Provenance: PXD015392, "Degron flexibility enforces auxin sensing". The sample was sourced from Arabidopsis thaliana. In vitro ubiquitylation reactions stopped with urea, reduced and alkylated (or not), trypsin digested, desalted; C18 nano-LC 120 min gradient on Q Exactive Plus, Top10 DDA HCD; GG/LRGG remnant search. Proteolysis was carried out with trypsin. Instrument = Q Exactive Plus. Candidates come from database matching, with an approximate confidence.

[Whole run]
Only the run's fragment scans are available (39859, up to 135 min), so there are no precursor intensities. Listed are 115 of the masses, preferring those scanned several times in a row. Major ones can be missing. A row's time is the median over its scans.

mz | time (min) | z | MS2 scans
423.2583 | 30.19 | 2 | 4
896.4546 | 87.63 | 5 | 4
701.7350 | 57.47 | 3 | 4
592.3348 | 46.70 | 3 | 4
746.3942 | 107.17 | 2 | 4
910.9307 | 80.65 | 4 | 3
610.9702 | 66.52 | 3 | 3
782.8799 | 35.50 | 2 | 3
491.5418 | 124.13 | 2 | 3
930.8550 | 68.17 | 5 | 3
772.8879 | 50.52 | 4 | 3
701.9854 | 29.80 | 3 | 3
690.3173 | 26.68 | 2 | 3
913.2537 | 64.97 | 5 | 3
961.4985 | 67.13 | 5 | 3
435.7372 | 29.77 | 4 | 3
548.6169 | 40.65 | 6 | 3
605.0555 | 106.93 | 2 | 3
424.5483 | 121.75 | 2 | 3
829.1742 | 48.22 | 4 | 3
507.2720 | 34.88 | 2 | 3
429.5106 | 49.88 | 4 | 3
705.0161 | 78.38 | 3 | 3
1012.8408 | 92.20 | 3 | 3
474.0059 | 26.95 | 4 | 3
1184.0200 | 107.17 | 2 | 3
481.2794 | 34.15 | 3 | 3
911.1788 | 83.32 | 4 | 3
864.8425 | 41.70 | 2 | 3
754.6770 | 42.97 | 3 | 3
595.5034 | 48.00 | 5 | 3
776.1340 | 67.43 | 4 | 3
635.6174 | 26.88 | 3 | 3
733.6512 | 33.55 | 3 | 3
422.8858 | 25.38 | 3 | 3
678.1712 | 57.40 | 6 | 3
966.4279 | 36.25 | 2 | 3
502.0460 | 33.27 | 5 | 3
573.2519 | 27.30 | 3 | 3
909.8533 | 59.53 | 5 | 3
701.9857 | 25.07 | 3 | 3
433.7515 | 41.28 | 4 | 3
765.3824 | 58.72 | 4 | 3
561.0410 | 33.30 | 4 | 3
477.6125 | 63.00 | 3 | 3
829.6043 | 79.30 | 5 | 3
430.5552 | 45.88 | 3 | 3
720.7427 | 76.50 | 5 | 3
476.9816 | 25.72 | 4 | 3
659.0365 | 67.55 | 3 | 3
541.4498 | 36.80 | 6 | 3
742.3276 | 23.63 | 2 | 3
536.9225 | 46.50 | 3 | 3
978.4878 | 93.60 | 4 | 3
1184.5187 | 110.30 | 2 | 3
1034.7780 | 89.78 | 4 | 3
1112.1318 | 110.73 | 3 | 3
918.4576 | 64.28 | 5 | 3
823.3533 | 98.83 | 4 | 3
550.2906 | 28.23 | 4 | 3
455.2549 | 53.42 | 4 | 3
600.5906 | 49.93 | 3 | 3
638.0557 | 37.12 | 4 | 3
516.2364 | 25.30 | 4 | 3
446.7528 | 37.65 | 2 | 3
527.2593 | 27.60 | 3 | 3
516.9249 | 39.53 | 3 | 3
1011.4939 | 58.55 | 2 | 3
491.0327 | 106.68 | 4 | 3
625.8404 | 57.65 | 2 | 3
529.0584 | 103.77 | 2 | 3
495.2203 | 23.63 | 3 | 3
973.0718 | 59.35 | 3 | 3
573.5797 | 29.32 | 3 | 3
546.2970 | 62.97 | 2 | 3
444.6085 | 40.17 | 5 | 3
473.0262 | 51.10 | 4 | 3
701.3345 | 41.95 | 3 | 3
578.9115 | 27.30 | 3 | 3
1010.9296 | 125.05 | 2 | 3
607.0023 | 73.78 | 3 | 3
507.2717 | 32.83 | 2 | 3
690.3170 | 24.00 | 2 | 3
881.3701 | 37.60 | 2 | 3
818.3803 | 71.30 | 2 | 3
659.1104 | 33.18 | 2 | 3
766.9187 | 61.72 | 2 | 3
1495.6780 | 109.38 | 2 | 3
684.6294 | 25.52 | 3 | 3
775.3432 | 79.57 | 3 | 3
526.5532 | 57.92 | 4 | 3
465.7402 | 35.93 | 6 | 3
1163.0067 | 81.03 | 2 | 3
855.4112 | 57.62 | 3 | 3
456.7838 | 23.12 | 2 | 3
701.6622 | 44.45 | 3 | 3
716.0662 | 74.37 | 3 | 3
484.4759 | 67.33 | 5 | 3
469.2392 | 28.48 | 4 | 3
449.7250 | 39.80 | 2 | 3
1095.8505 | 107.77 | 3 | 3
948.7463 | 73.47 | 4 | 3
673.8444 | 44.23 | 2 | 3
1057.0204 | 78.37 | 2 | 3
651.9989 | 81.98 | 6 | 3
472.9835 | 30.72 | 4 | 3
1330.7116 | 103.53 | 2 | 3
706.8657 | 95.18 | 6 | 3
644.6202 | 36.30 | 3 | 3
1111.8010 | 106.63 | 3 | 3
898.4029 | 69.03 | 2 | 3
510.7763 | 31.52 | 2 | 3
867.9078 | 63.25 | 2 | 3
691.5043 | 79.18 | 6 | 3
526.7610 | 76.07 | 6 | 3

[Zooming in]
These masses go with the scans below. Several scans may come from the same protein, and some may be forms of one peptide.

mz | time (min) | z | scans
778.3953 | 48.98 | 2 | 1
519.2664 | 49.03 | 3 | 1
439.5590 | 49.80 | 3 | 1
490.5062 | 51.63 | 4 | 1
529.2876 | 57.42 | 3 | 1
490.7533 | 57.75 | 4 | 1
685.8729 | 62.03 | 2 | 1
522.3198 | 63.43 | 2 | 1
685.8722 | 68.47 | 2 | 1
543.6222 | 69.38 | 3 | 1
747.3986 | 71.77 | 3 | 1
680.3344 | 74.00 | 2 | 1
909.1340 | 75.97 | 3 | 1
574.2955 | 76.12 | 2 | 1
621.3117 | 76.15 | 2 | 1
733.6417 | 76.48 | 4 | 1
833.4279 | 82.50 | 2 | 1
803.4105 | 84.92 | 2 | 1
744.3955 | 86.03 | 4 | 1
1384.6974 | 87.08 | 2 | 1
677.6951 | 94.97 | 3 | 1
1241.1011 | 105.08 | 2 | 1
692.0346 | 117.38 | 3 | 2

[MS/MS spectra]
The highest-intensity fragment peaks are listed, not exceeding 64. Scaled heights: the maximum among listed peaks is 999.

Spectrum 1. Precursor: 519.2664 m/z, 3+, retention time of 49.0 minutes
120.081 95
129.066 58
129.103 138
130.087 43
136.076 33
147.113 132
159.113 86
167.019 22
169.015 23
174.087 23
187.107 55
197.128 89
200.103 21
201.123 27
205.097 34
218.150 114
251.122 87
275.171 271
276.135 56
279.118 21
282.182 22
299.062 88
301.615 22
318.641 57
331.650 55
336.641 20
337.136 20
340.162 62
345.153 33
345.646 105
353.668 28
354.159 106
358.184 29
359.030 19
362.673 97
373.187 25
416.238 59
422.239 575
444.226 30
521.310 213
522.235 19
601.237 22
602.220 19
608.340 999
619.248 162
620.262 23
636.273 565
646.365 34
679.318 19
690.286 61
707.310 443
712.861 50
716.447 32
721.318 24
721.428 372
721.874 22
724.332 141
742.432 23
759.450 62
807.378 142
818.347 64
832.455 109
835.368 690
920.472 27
Marked peaks: [(120.081, "imm F"), (129.066, "GA internal"), (129.103, "y1-H2O"), (130.087, "y1-NH3"), (136.076, "imm Y"), (147.113, "y1"), (159.113, "SV-CO internal"), (174.087, "a2"), (187.107, "SV internal"), (200.103, "AQ internal"), (201.123, "y2-NH3"), (205.097, "FG internal"), (218.150, "y2"), (275.171, "y3"), (276.135, "FGA internal"), (318.641, "b5++"), (345.153, "b6-H2O++"), (345.646, "b6-NH3++"), (354.159, "b6++"), (358.184, "b3"), (416.238, "y8-H2O++"), (422.239, "y4"), (521.310, "y5"), (608.340, "y6"), (619.248, "b5-NH3"), (636.273, "b5"), (679.318, "a6"), (690.286, "b6-NH3"), (707.310, "b6"), (712.861, "y13-NH3++"), (721.428, "y7"), (807.378, "a7"), (818.347, "b7-NH3"), (832.455, "y8-NH3"), (835.368, "b7")]
Match: NSRYDAQISVFGAK (confidence 0.99)
Source protein: Ubiquitin-activating enzyme E1 1 (UBA1, P93028)

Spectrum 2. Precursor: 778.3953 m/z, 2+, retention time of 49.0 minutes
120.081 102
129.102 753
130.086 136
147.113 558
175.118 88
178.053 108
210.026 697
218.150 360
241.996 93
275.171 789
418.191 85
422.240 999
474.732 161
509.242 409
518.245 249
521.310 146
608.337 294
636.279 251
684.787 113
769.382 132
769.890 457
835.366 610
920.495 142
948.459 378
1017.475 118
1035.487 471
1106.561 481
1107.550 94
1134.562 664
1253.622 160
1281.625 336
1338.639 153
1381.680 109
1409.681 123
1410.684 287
The same neutral mass as scan 1, in a different charge state and at about the same time. Recurring here: scan 1's b5, b7, y1, y2, y3, y4, y5 and y6.
Marked peaks: [(120.081, "imm F"), (129.102, "y1-H2O"), (130.086, "y1-NH3"), (147.113, "y1"), (218.150, "y2"), (275.171, "y3"), (418.191, "b7++"), (422.240, "y4"), (474.732, "b8++"), (509.242, "b9-H2O++"), (518.245, "b9++"), (521.310, "y5"), (608.337, "y6"), (636.279, "b5"), (769.382, "p-H2O++"), (769.890, "p-NH3++"), (835.366, "b7"), (948.459, "b8"), (1017.475, "b9-H2O"), (1035.487, "b9"), (1106.561, "a10"), (1134.562, "b10"), (1253.622, "a11"), (1281.625, "b11"), (1338.639, "b12"), (1381.680, "a13"), (1409.681, "b13")]
Match: NSRYDAQISVFGAK (confidence 0.99)
Source protein: Ubiquitin-activating enzyme E1 1 (UBA1, P93028)

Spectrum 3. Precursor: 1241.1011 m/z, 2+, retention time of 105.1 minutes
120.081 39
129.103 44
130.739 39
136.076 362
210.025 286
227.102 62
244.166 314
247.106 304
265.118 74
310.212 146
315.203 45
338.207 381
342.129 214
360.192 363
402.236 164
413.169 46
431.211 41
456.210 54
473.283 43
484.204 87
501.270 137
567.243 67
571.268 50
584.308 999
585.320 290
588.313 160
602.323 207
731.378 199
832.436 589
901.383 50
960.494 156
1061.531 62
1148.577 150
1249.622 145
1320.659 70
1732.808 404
Marked peaks: [(120.081, "imm F"), (129.103, "y1-H2O"), (136.076, "imm Y"), (227.102, "PE internal"), (244.166, "y2"), (247.106, "YT-H2O internal"), (265.118, "YT internal"), (310.212, "a3"), (315.203, "y3"), (338.207, "b3"), (342.129, "PED internal"), (402.236, "y4"), (413.169, "PEDA internal"), (431.211, "PFW internal"), (484.204, "PEDAA internal"), (501.270, "b4"), (584.308, "b5-H2O"), (588.313, "y5"), (602.323, "b5"), (731.378, "b6-H2O"), (832.436, "y7"), (960.494, "y9"), (1061.531, "y10"), (1148.577, "y11"), (1249.622, "y12"), (1320.659, "y13"), (1732.808, "y17")]
Match: (-17.03)-QLIYTFPEDAATSTGAPFWSAPK (confidence 0.99)
Source protein: Ubiquitin-activating enzyme E1 1 (UBA1, P93028)

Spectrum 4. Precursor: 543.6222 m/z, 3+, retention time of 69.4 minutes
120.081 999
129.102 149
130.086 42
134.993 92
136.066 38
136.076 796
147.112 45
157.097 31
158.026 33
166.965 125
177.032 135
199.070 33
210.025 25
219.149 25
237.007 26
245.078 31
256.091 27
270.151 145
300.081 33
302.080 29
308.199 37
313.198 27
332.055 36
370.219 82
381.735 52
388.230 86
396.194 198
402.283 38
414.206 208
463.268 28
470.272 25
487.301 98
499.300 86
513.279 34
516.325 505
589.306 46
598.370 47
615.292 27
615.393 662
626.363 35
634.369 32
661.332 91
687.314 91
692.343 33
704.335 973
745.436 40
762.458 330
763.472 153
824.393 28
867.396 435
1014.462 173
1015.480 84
Marked peaks: [(120.081, "imm F"), (129.102, "a1"), (130.086, "y1-NH3"), (136.076, "imm Y"), (147.112, "y1"), (157.097, "b1"), (245.078, "ED internal"), (308.199, "y5++"), (313.198, "b2"), (370.219, "VNR internal"), (381.735, "y6++"), (402.283, "y3"), (463.268, "y7++"), (499.300, "y4-NH3"), (516.325, "y4"), (589.306, "b4"), (598.370, "y5-NH3"), (615.393, "y5"), (687.314, "b5-NH3"), (692.343, "b10++"), (704.335, "b5"), (745.436, "y6-NH3"), (762.458, "y6"), (867.396, "b6"), (1014.462, "b7")]
Match: (+43.01)-LRFEDYFVNRVK (confidence 0.85)
Source protein: Ubiquitin-activating enzyme E1 1 (UBA1, P93028)

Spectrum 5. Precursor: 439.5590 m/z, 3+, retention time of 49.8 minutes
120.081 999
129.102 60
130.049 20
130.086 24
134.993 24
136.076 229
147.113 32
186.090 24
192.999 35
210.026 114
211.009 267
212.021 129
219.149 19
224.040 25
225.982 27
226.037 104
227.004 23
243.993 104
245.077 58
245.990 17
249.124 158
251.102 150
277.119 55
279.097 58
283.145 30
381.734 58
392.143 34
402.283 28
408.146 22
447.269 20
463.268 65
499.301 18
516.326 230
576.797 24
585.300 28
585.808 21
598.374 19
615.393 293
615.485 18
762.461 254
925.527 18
Relative to scan 4, this peptide measures about 312.19 Da lighter. Recurring here: that scan's y1, y3, y4, y5, y6, y6++ and y7++. Shifted by that mass: that scan's b4 to 277.119 (b2 here), b5 to 392.143 (b3 here).
Marked peaks: [(120.081, "imm F"), (129.102, "y1-H2O"), (130.086, "y1-NH3"), (136.076, "imm Y"), (147.113, "y1"), (245.077, "ED internal"), (249.124, "a2"), (251.102, "DY-CO internal"), (277.119, "b2"), (279.097, "DY internal"), (381.734, "y6++"), (392.143, "b3"), (402.283, "y3"), (463.268, "y7++"), (499.301, "y4-NH3"), (516.326, "y4"), (585.300, "y9++"), (598.374, "y5-NH3"), (615.393, "y5"), (762.461, "y6"), (925.527, "y7")]
Match: FEDYFVNRVK (confidence 0.99)
Source protein: Ubiquitin-activating enzyme E1 1 (UBA1, P93028)

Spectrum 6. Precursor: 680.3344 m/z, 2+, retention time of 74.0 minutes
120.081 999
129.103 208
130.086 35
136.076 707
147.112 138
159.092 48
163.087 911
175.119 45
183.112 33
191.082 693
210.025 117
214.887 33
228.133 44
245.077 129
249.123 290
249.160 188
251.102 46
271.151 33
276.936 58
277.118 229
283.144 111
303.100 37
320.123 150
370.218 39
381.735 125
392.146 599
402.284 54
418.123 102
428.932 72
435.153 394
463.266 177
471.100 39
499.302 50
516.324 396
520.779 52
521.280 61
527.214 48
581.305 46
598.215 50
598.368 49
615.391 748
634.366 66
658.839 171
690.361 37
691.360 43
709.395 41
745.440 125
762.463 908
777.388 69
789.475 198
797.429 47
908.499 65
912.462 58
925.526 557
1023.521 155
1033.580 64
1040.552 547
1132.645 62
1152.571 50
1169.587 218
Relative to scan 5, this peptide measures about 43.00 Da heavier. The peaks in common include that scan's y1, y3, y4, y5, y6, y6++, y7 and y7++. Shifted by that mass: that scan's b2 to 320.123, b3 to 435.153.
Marked peaks: [(120.081, "imm F"), (129.103, "y1-H2O"), (130.086, "y1-NH3"), (136.076, "imm Y"), (147.112, "y1"), (163.087, "a1"), (191.082, "b1"), (245.077, "ED internal"), (271.151, "NR internal"), (320.123, "b2"), (370.218, "VNR internal"), (381.735, "y6++"), (402.284, "y3"), (435.153, "b3"), (463.266, "y7++"), (499.302, "y4-NH3"), (516.324, "y4"), (520.779, "y8++"), (521.280, "y8++ M+1"), (598.215, "b4"), (598.368, "y5-NH3"), (615.391, "y5"), (745.440, "y6-NH3"), (762.463, "y6"), (908.499, "y7-NH3"), (925.526, "y7"), (1023.521, "y8-NH3"), (1040.552, "y8"), (1152.571, "y9-NH3"), (1169.587, "y9")]
Match: (+43.01)-FEDYFVNRVK (confidence 0.85)
Source protein: Ubiquitin-activating enzyme E1 1 (UBA1, P93028)

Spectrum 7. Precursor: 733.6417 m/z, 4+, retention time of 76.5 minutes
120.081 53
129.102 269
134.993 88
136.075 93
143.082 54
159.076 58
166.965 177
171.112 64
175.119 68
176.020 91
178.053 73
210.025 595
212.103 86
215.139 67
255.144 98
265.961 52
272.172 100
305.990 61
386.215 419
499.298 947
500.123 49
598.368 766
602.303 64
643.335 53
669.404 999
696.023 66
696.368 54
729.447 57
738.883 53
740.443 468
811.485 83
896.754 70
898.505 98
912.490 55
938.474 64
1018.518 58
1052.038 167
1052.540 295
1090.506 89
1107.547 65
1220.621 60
Marked peaks: [(120.081, "imm F"), (143.082, "AA internal"), (159.076, "AS internal"), (171.112, "IG internal"), (175.119, "y1"), (212.103, "NP internal"), (255.144, "y2-NH3"), (272.172, "y2"), (386.215, "y3"), (499.298, "y4"), (598.368, "y5"), (602.303, "b9-NH3++"), (669.404, "y6"), (740.443, "y7"), (811.485, "y8"), (898.505, "y9"), (1052.038, "b19-H2O++"), (1052.540, "b19-NH3++"), (1090.506, "b8-NH3"), (1107.547, "b8"), (1220.621, "b9")]
Match: QFLFRDWNIGQAKSTVAASAAAVINPR (confidence 0.90)
Source protein: Ubiquitin-activating enzyme E1 1 (UBA1, P93028)

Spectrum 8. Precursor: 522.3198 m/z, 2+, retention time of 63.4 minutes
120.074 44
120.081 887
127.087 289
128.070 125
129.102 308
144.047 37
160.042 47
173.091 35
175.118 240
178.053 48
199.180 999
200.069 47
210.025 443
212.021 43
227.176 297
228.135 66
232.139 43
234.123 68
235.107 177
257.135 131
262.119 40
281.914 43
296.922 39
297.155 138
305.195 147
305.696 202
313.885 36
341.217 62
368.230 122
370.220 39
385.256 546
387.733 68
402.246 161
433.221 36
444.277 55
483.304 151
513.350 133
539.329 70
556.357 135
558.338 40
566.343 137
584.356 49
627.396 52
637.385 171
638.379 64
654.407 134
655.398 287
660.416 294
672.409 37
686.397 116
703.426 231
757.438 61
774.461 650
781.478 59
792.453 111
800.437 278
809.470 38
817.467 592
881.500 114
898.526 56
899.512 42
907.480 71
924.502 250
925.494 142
Marked peaks: [(120.081, "imm F"), (175.118, "y1"), (199.180, "a2"), (227.176, "b2"), (228.135, "LN internal"), (234.123, "NF-CO internal"), (262.119, "NF internal"), (341.217, "b3"), (368.230, "y3-NH3"), (385.256, "y3"), (433.221, "NFK(+43.01) internal"), (539.329, "y4-NH3"), (556.357, "y4"), (686.397, "y5-NH3"), (703.426, "y5"), (800.437, "y6-NH3"), (817.467, "y6")]
Match: LLNFK(+43.01)PLR (confidence 0.90)
Source protein: Ubiquitin-activating enzyme E1 1 (UBA1, P93028)

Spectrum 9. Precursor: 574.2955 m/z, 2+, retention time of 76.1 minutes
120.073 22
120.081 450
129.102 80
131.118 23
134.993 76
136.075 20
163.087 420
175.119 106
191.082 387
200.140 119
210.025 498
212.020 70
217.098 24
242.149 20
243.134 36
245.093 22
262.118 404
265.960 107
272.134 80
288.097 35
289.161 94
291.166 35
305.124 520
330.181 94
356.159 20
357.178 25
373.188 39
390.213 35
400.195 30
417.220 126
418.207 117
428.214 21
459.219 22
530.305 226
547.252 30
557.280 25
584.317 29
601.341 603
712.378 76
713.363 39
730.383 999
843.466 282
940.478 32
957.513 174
Marked peaks: [(120.081, "imm F"), (163.087, "a1"), (175.119, "y1"), (191.082, "b1"), (242.149, "LQ internal"), (243.134, "IE internal"), (272.134, "y2-NH3"), (288.097, "b2-NH3"), (289.161, "y2"), (305.124, "b2"), (357.178, "y6-NH3++"), (390.213, "a3"), (400.195, "b3-H2O"), (417.220, "y3"), (418.207, "b3"), (428.214, "NIEA internal"), (530.305, "y4"), (547.252, "b4"), (584.317, "y5-NH3"), (601.341, "y5"), (712.378, "y6-H2O"), (713.363, "b6-H2O"), (730.383, "y6"), (843.466, "y7"), (940.478, "y8-NH3"), (957.513, "y8")]
Match: (+43.01)-FNIEALQNR (confidence 0.85)
Source protein: Ubiquitin-activating enzyme E1 1 (UBA1, P93028)

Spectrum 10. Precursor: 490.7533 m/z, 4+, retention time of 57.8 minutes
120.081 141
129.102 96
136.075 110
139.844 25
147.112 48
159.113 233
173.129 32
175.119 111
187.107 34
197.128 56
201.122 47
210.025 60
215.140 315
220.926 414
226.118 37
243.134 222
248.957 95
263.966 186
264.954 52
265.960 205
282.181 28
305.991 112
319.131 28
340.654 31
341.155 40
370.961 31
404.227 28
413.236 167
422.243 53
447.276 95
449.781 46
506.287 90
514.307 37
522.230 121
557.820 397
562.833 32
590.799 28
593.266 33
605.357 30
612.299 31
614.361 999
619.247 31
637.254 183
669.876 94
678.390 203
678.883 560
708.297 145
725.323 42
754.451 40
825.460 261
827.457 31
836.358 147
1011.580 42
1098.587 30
Marked peaks: [(120.081, "imm F"), (129.102, "y1-H2O"), (136.075, "imm Y"), (147.112, "y1"), (319.131, "b5++"), (341.155, "b3-H2O"), (404.227, "y3-H2O"), (413.236, "y7++"), (422.243, "y3"), (506.287, "y9++"), (522.230, "b4"), (562.833, "y10++"), (619.247, "b5-H2O"), (637.254, "b5"), (678.390, "y6"), (708.297, "b6"), (825.460, "y7"), (836.358, "b7"), (1011.580, "y9")]
Match: N(+0.98)SRYDAQISVFGAKFQK (confidence 0.95)
Source protein: Ubiquitin-activating enzyme E1 1 (UBA1, P93028)

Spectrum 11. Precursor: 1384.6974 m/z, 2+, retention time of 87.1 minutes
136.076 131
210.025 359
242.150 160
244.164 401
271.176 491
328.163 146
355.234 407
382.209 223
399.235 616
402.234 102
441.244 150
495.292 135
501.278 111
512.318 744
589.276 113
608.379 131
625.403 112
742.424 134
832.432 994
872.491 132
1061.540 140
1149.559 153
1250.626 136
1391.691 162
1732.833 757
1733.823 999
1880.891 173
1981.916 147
Marked peaks: [(136.076, "imm Y"), (242.150, "QL internal"), (244.164, "y2"), (271.176, "b2"), (355.234, "QLI internal"), (382.209, "b3-NH3"), (399.235, "b3"), (402.234, "y4"), (495.292, "b4-NH3"), (512.318, "b4"), (589.276, "PFWSA internal"), (608.379, "b5-NH3"), (625.403, "b5"), (832.432, "y7"), (872.491, "b7-NH3"), (1061.540, "y10"), (1391.691, "y14")]
Match: VK(+43.01)QLIYTFPEDAATSTGAPFWSAPK (confidence 0.25); alternatively (+43.01)-VKQLIYTFPEDAATSTGAPFWSAPK (confidence 0.10)
Localization is not certain.
Source protein: Ubiquitin-activating enzyme E1 1 (UBA1, P93028), if the peptide is right

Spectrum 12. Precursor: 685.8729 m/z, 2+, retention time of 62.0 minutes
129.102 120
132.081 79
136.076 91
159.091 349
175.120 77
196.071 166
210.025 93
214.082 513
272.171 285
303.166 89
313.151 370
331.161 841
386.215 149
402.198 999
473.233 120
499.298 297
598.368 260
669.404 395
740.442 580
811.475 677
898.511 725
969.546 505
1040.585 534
Against scan 7, the neutral mass is about 1560.81 Da lighter. Recurring here: that scan's y2, y3, y4, y5, y6, y7, y8 and y9.
Marked peaks: [(175.120, "y1"), (214.082, "b2-H2O"), (272.171, "y2"), (303.166, "a3"), (313.151, "b3-H2O"), (331.161, "b3"), (386.215, "y3"), (402.198, "b4"), (473.233, "b5"), (499.298, "y4"), (598.368, "y5"), (669.404, "y6"), (740.442, "y7"), (811.475, "y8"), (898.511, "y9"), (969.546, "y10"), (1040.585, "y11")]
Match: (+43.01)-STVAASAAAVINPR (confidence 0.90)
Source protein: Ubiquitin-activating enzyme E1 1 (UBA1, P93028)

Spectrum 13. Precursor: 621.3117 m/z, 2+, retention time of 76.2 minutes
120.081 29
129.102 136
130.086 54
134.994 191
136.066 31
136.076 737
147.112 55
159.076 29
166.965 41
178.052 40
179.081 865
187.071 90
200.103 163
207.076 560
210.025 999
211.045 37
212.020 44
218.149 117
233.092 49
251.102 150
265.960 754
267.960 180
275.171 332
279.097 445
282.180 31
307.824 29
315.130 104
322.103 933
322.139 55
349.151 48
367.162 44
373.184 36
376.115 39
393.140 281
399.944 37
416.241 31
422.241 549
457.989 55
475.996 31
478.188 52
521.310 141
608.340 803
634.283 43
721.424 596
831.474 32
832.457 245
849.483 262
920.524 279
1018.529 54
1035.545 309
Against scan 2, the neutral mass is about 314.17 Da lighter. The peaks in common include scan 2's y1, y2, y3, y4, y5 and y6. Shifted by that mass: scan 2's b5 to 322.103 (b2 here), b8 to 634.283 (b5 here).
Marked peaks: [(120.081, "imm F"), (129.102, "y1-H2O"), (130.086, "y1-NH3"), (136.076, "imm Y"), (147.112, "y1"), (159.076, "DA-CO internal"), (179.081, "a1"), (187.071, "DA internal"), (200.103, "AQ internal"), (207.076, "b1"), (218.149, "y2"), (275.171, "y3"), (315.130, "DAQ internal"), (322.103, "b2"), (393.140, "b3"), (416.241, "y8-H2O++"), (422.241, "y4"), (521.310, "y5"), (608.340, "y6"), (634.283, "b5"), (721.424, "y7"), (831.474, "y8-H2O"), (832.457, "y8-NH3"), (849.483, "y8"), (920.524, "y9"), (1018.529, "y10-NH3"), (1035.545, "y10")]
Match: (+43.01)-YDAQISVFGAK (confidence 0.85)
Source protein: Ubiquitin-activating enzyme E1 1 (UBA1, P93028)

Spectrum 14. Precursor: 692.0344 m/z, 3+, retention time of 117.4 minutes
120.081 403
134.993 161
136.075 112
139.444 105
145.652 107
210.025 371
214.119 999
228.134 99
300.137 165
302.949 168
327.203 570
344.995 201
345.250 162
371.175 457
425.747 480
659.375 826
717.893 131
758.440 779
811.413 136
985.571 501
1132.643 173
Marked peaks: [(120.081, "imm F"), (214.119, "b2"), (228.134, "LN internal"), (300.137, "PMA internal"), (327.203, "b3"), (345.250, "y3"), (371.175, "PMAA internal"), (659.375, "y6"), (758.440, "y7"), (811.413, "b8"), (985.571, "y10"), (1132.643, "y11")]
Match: (+43.01)-AVLNPMAAMFGGIVGQEVVK (confidence 0.40)
Source protein: Ubiquitin-activating enzyme E1 1 (UBA1, P93028) (or a close relative), if the peptide is right

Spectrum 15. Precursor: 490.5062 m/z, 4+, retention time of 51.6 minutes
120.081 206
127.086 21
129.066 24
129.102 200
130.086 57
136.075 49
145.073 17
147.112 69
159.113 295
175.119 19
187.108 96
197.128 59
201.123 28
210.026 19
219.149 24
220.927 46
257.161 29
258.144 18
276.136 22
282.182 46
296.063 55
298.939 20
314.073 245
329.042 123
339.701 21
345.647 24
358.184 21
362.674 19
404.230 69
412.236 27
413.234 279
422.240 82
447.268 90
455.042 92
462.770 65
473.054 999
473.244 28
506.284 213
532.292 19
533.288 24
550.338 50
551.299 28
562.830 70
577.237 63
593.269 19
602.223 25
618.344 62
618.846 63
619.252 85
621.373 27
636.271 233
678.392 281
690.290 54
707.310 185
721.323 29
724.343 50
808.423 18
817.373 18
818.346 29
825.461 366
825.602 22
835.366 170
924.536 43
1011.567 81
Compared with scan 10, the neutral mass is about 0.99 Da lighter. Shared peaks include scan 10's y1, y3, y6, y7, y7++, y9, y9++ and y10++. Shifted by that mass: scan 10's b5 to 636.271, b6 to 707.310, b7 to 835.366.
Marked peaks: [(120.081, "imm F"), (129.066, "GA internal"), (129.102, "y1-H2O"), (130.086, "y1-NH3"), (136.075, "imm Y"), (147.112, "y1"), (159.113, "SV-CO internal"), (187.108, "SV internal"), (201.123, "IS internal"), (257.161, "y2-H2O"), (258.144, "y2-NH3"), (276.136, "FQ internal"), (339.701, "y6++"), (345.647, "b6-NH3++"), (358.184, "b3"), (404.230, "y3-H2O"), (413.234, "y7++"), (422.240, "y3"), (462.770, "y8++"), (506.284, "y9++"), (550.338, "y4"), (562.830, "y10++"), (618.344, "y11-NH3++"), (618.846, "y11-NH3++ M+1"), (619.252, "b5-NH3"), (621.373, "y5"), (636.271, "b5"), (678.392, "y6"), (690.290, "b6-NH3"), (707.310, "b6"), (808.423, "y7-NH3"), (817.373, "b7-H2O"), (818.346, "b7-NH3"), (825.461, "y7"), (835.366, "b7"), (924.536, "y8"), (1011.567, "y9")]
Match: NSRYDAQISVFGAKFQK (confidence 0.99)
Source protein: Ubiquitin-activating enzyme E1 1 (UBA1, P93028)

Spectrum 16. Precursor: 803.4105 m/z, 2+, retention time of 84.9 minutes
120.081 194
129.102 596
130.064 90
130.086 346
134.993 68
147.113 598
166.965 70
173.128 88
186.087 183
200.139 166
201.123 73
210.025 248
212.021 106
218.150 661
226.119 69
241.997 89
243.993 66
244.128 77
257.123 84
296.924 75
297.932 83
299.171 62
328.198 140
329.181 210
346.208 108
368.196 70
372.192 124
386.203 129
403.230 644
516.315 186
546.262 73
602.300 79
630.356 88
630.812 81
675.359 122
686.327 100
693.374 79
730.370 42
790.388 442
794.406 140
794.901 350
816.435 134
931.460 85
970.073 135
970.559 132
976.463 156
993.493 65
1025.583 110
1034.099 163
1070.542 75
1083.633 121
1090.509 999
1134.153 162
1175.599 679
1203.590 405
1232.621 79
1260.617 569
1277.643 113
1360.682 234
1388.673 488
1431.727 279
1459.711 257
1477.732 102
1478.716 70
Marked peaks: [(120.081, "imm F"), (129.102, "y1-H2O"), (130.086, "y1-NH3"), (147.113, "y1"), (186.087, "GQ internal"), (200.139, "y2-H2O"), (201.123, "y2-NH3"), (218.150, "y2"), (257.123, "GQA internal"), (299.171, "IGQ internal"), (328.198, "y3-H2O"), (329.181, "y3-NH3"), (346.208, "y3"), (372.192, "b3"), (386.203, "y4-NH3"), (403.230, "y4"), (516.315, "y5"), (602.300, "b9++"), (630.356, "y6"), (630.812, "b10++"), (675.359, "b5"), (686.327, "b11-NH3++"), (790.388, "b6"), (794.406, "p-H2O++"), (794.901, "p-NH3++"), (816.435, "y7"), (931.460, "y8"), (976.463, "b7"), (1070.542, "y9-NH3"), (1090.509, "b8"), (1175.599, "a9"), (1203.590, "b9"), (1232.621, "a10"), (1260.617, "b10"), (1360.682, "a11"), (1388.673, "b11"), (1459.711, "b12")]
Match: (-17.03)-QFLFRDWNIGQAK (confidence 0.99)
Source protein: Ubiquitin-activating enzyme E1 1 (UBA1, P93028) (or a close relative)

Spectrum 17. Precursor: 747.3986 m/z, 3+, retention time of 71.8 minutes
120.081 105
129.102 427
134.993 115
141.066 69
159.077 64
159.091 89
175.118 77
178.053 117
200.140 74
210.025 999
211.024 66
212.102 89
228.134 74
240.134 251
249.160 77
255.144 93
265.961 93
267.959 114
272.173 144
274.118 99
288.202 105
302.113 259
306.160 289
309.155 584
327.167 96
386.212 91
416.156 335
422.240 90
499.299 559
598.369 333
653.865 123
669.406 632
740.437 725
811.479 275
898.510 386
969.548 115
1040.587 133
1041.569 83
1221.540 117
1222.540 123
Compared with scan 7, the neutral mass is about 691.36 Da lighter. Recurring here: that scan's y2, y3, y4, y5, y6, y7, y8 and y9.
Marked peaks: [(141.066, "AS-H2O internal"), (159.077, "AS internal"), (159.091, "imm W"), (175.118, "y1"), (200.140, "AK internal"), (212.102, "NP internal"), (228.134, "NI internal"), (255.144, "y2-NH3"), (272.173, "y2"), (274.118, "a2"), (302.113, "b2"), (386.212, "y3"), (416.156, "b3"), (499.299, "y4"), (598.369, "y5"), (669.406, "y6"), (740.437, "y7"), (811.479, "y8"), (898.510, "y9"), (969.548, "y10"), (1040.587, "y11")]
Match: DWNIGQAKSTVAASAAAVINPR (confidence 0.99)
Source protein: Ubiquitin-activating enzyme E1 1 (UBA1, P93028)

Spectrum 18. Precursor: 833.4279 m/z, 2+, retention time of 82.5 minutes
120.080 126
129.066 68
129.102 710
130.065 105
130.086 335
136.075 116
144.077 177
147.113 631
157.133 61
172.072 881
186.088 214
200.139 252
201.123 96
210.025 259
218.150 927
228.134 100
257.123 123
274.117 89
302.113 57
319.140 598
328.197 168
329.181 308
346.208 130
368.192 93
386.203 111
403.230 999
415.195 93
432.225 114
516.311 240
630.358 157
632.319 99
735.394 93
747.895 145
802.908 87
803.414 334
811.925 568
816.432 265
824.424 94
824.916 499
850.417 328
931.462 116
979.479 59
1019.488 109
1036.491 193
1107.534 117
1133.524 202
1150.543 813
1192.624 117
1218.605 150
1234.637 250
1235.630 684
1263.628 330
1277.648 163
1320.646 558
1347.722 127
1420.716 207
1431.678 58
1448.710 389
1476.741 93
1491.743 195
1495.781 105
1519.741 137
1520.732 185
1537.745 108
Relative to scan 16, this peptide measures about 60.03 Da heavier. The peaks in common include scan 16's y1, y2, y3, y4, y5, y6, y7 and y8. Moved by the same mass: that scan's b3 to 432.225, b5 to 735.394, b6 to 850.417, b7 to 1036.491, b8 to 1150.543.
Marked peaks: [(120.080, "imm F"), (129.102, "y1-H2O"), (130.086, "y1-NH3"), (144.077, "a1"), (147.113, "y1"), (172.072, "b1"), (186.088, "GQ internal"), (200.139, "y2-H2O"), (201.123, "y2-NH3"), (218.150, "y2"), (228.134, "NI internal"), (257.123, "GQA internal"), (302.113, "b2-NH3"), (319.140, "b2"), (328.197, "y3-H2O"), (329.181, "y3-NH3"), (346.208, "y3"), (386.203, "y4-NH3"), (403.230, "y4"), (415.195, "b3-NH3"), (432.225, "b3"), (516.311, "y5"), (630.358, "y6"), (632.319, "b9++"), (735.394, "b5"), (747.895, "y12++"), (816.432, "y7"), (824.424, "p-H2O++"), (824.916, "p-NH3++"), (850.417, "b6"), (931.462, "y8"), (1036.491, "b7"), (1133.524, "b8-NH3"), (1150.543, "b8"), (1234.637, "y10"), (1235.630, "a9"), (1263.628, "b9"), (1320.646, "b10"), (1347.722, "y11"), (1420.716, "a11"), (1431.678, "b11-NH3"), (1448.710, "b11"), (1491.743, "a12"), (1519.741, "b12"), (1520.732, "b12 M+1")]
Match: (+43.01)-QFLFRDWNIGQAK (confidence 0.90)
Source protein: Ubiquitin-activating enzyme E1 1 (UBA1, P93028) (or a close relative)

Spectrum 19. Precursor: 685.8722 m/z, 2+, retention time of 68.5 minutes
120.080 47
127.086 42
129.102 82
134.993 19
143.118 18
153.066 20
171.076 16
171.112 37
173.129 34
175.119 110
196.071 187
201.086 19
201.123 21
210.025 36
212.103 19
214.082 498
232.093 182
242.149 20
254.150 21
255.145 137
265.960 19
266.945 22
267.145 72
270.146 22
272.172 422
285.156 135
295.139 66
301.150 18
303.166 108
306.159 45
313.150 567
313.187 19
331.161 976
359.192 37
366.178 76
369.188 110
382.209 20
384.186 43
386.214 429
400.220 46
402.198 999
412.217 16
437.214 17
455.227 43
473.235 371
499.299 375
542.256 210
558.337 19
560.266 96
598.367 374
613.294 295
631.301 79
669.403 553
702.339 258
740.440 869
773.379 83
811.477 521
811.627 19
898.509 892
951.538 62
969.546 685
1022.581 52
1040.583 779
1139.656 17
Same precursor as scan 12, but 6 min later. The peaks in common include that scan's y4, y5, y6, y7, y8, y9, y10 and y11.
Marked peaks: [(143.118, "VA-CO internal"), (171.112, "VA internal"), (173.129, "TV-CO internal"), (175.119, "y1"), (201.123, "TV internal"), (212.103, "NP internal"), (214.082, "b2-H2O"), (232.093, "b2"), (242.149, "VAA internal"), (255.145, "y2-NH3"), (272.172, "y2"), (301.150, "AASA internal"), (303.166, "a3"), (313.150, "b3-H2O"), (313.187, "AAAV internal"), (331.161, "b3"), (369.188, "y3-NH3"), (384.186, "b4-H2O"), (386.214, "y3"), (402.198, "b4"), (455.227, "b5-H2O"), (473.235, "b5"), (499.299, "y4"), (542.256, "b6-H2O"), (560.266, "b6"), (598.367, "y5"), (613.294, "b7-H2O"), (631.301, "b7"), (669.403, "y6"), (702.339, "b8"), (740.440, "y7"), (773.379, "b9"), (811.477, "y8"), (898.509, "y9"), (951.538, "y10-H2O"), (969.546, "y10"), (1022.581, "y11-H2O"), (1040.583, "y11"), (1139.656, "y12")]
Match: (+43.01)-STVAASAAAVINPR (confidence 0.90)
Source protein: Ubiquitin-activating enzyme E1 1 (UBA1, P93028)

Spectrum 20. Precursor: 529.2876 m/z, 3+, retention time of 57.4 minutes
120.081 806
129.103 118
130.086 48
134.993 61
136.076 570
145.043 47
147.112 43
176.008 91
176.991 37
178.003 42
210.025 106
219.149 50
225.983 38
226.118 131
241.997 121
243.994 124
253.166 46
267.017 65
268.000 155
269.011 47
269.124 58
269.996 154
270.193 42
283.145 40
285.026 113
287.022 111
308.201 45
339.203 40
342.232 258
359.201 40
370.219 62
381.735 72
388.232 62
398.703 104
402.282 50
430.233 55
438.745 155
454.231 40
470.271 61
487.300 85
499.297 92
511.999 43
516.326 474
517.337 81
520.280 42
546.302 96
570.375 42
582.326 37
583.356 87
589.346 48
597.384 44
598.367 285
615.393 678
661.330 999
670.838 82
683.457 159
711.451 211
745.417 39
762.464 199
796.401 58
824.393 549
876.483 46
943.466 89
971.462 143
Against scan 4, this peptide measures about 43.00 Da lighter. The peaks in common include that scan's y1, y3, y4, y5, y5++, y6 and y6++. Shifted by that mass: that scan's b2 to 270.193, b4 to 546.302, b5 to 661.330, b6 to 824.393, b7 to 971.462.
Marked peaks: [(120.081, "imm F"), (129.103, "y1-H2O"), (130.086, "y1-NH3"), (136.076, "imm Y"), (147.112, "y1"), (253.166, "b2-NH3"), (270.193, "b2"), (308.201, "y5++"), (370.219, "VNR internal"), (381.735, "y6++"), (402.282, "y3"), (499.297, "y4-NH3"), (516.326, "y4"), (546.302, "b4"), (598.367, "y5-NH3"), (615.393, "y5"), (661.330, "b5"), (670.838, "b10++"), (762.464, "y6"), (796.401, "a6"), (824.393, "b6"), (943.466, "a7"), (971.462, "b7")]
Match: LRFEDYFVNRVK (confidence 0.99)
Source protein: Ubiquitin-activating enzyme E1 1 (UBA1, P93028)

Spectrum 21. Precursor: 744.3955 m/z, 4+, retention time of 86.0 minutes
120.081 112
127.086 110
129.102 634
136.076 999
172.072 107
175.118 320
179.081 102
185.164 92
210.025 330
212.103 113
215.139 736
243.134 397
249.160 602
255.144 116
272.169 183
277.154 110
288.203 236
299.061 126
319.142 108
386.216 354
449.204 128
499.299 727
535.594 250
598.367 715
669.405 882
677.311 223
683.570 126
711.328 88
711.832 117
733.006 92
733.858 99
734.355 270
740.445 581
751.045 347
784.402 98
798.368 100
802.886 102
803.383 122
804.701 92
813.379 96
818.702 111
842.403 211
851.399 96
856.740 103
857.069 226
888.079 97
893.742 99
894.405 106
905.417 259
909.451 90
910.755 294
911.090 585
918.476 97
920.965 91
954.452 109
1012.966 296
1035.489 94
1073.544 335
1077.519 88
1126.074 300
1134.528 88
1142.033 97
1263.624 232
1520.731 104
Marked peaks: [(120.081, "imm F"), (172.072, "b1"), (175.118, "y1"), (255.144, "y2-NH3"), (272.169, "y2"), (319.142, "b2"), (386.216, "y3"), (499.299, "y4"), (598.367, "y5"), (669.405, "y6"), (740.445, "y7"), (909.451, "b15-H2O++"), (918.476, "b15++"), (1073.544, "b19-H2O++"), (1263.624, "b9")]
Match: (+43.01)-QFLFRDWNIGQAKSTVAASAAAVINPR (confidence 0.40)
Source protein: Ubiquitin-activating enzyme E1 1 (UBA1, P93028), if the peptide is right

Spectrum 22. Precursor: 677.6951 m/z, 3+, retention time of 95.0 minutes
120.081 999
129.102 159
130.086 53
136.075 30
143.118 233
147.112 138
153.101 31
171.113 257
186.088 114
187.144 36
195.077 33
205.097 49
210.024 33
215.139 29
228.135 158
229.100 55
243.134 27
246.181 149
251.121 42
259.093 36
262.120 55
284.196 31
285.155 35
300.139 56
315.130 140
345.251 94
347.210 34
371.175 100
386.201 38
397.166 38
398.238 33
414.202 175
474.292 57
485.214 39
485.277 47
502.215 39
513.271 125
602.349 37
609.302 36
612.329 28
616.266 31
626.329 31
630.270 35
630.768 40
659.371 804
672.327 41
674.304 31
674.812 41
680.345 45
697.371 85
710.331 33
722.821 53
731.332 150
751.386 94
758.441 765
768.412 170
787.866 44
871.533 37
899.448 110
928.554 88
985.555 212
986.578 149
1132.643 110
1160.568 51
Marked peaks: [(120.081, "imm F"), (129.102, "y1-H2O"), (130.086, "y1-NH3"), (143.118, "a2"), (147.112, "y1"), (153.101, "b2-H2O"), (171.113, "b2"), (186.088, "GQ internal"), (205.097, "FG internal"), (228.135, "LN internal"), (229.100, "PM internal"), (246.181, "y2"), (262.120, "FGG internal"), (284.196, "b3"), (285.155, "VGQ internal"), (300.139, "PMA internal"), (315.130, "GQE internal"), (345.251, "y3"), (371.175, "PMAA internal"), (398.238, "b4"), (474.292, "y4"), (502.215, "PMAAM internal"), (602.349, "y5"), (609.302, "b6-NH3"), (626.329, "b6"), (659.371, "y6"), (680.345, "b7-NH3"), (697.371, "b7"), (751.386, "b8-NH3"), (758.441, "y7"), (768.412, "b8"), (871.533, "y8"), (899.448, "b9"), (928.554, "y9"), (985.555, "y10"), (1132.643, "y11"), (1160.568, "b12")]
Match: AVLNPMAAMFGGIVGQEVVK (confidence 0.99)
Source protein: Ubiquitin-activating enzyme E1 1 (UBA1, P93028) (or a close relative)

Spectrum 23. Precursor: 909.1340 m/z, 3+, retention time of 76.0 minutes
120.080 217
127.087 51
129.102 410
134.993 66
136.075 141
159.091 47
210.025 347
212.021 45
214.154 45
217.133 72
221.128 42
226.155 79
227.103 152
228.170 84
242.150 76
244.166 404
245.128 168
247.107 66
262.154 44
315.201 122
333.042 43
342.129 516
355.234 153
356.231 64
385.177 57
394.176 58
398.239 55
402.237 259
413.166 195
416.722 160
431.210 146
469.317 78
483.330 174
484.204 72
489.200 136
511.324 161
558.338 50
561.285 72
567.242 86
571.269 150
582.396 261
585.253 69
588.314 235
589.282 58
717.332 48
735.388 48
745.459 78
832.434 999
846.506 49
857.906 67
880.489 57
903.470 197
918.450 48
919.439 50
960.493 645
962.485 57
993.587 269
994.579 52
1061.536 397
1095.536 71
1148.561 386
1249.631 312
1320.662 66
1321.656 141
Compared with scan 3, this peptide measures about 244.19 Da heavier. Recurring here: scan 3's y4, y5, y7, y9, y10, y11, y12 and y13. Moved by the same mass: that scan's b3 to 582.396 (b5 here), b4 to 745.459 (b6 here), b5 to 846.506 (b7 here).
Marked peaks: [(120.080, "imm F"), (129.102, "y1-H2O"), (136.075, "imm Y"), (159.091, "imm W"), (214.154, "QL-CO internal"), (217.133, "FP-CO internal"), (226.155, "b4-H2O++"), (227.103, "PE internal"), (228.170, "b2"), (242.150, "QL internal"), (244.166, "y2"), (245.128, "FP internal"), (315.201, "y3"), (342.129, "PED internal"), (355.234, "QLI internal"), (356.231, "b3"), (402.237, "y4"), (413.166, "PEDA internal"), (416.722, "y7++"), (431.210, "PFW internal"), (469.317, "b4"), (483.330, "KQLI internal"), (484.204, "PEDAA internal"), (489.200, "FPED internal"), (582.396, "b5"), (585.253, "PEDAAT internal"), (588.314, "y5"), (735.388, "y6"), (745.459, "b6"), (832.434, "y7"), (846.506, "b7"), (857.906, "y17-H2O++"), (903.470, "y8"), (960.493, "y9"), (993.587, "b8"), (1061.536, "y10"), (1148.561, "y11"), (1249.631, "y12"), (1320.662, "y13")]
Match: VKQLIYTFPEDAATSTGAPFWSAPK (confidence 0.99)
Source protein: Ubiquitin-activating enzyme E1 1 (UBA1, P93028)

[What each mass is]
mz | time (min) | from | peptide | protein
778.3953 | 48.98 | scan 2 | NSRYDAQISVFGAK | UBA1
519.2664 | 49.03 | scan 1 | NSRYDAQISVFGAK | UBA1
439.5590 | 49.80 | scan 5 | FEDYFVNRVK | UBA1
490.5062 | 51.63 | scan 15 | NSRYDAQISVFGAKFQK | UBA1
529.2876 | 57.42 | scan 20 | LRFEDYFVNRVK | UBA1
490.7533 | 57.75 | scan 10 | N(+0.98)SRYDAQISVFGAKFQK | UBA1
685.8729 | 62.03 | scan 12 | (+43.01)-STVAASAAAVINPR | UBA1
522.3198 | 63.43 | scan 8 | LLNFK(+43.01)PLR | UBA1
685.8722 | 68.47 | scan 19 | (+43.01)-STVAASAAAVINPR | UBA1
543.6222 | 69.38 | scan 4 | (+43.01)-LRFEDYFVNRVK | UBA1
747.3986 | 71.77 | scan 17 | DWNIGQAKSTVAASAAAVINPR | UBA1
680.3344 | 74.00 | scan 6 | (+43.01)-FEDYFVNRVK | UBA1
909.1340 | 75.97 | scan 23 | VKQLIYTFPEDAATSTGAPFWSAPK | UBA1
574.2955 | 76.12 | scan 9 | (+43.01)-FNIEALQNR | UBA1
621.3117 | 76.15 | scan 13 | (+43.01)-YDAQISVFGAK | UBA1
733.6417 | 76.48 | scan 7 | QFLFRDWNIGQAKSTVAASAAAVINPR | UBA1
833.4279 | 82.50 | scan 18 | (+43.01)-QFLFRDWNIGQAK | UBA1 (or a close relative)
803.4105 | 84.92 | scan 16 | (-17.03)-QFLFRDWNIGQAK | UBA1 (or a close relative)
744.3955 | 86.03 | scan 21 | (+43.01)-QFLFRDWNIGQAKSTVAASAAAVINPR (only a guess) | UBA1, if the peptide is right
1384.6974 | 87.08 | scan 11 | VK(+43.01)QLIYTFPEDAATSTGAPFWSAPK (only a guess) | UBA1, if the peptide is right
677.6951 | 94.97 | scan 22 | AVLNPMAAMFGGIVGQEVVK | UBA1 (or a close relative)
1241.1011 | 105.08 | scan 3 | (-17.03)-QLIYTFPEDAATSTGAPFWSAPK | UBA1
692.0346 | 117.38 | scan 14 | (+43.01)-AVLNPMAAMFGGIVGQEVVK (only a guess) | UBA1 (or a close relative), if the peptide is right

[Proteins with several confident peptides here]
- Scans 1, 2, 3, 4, 5, 6, 7, 8, 9, 10, 12, 13, 15, 16, 17, 18, 19, 20, 22 and 23: 14 peptides of Ubiquitin-activating enzyme E1 1 (UBA1, P93028). These scans cover residues 326-333, 418-437, 472-488, 540-575 and 737-771 of its 1080 residues. 2 of the peptides could also come from a close relative. Scans 11, 14 and 21 may belong here too.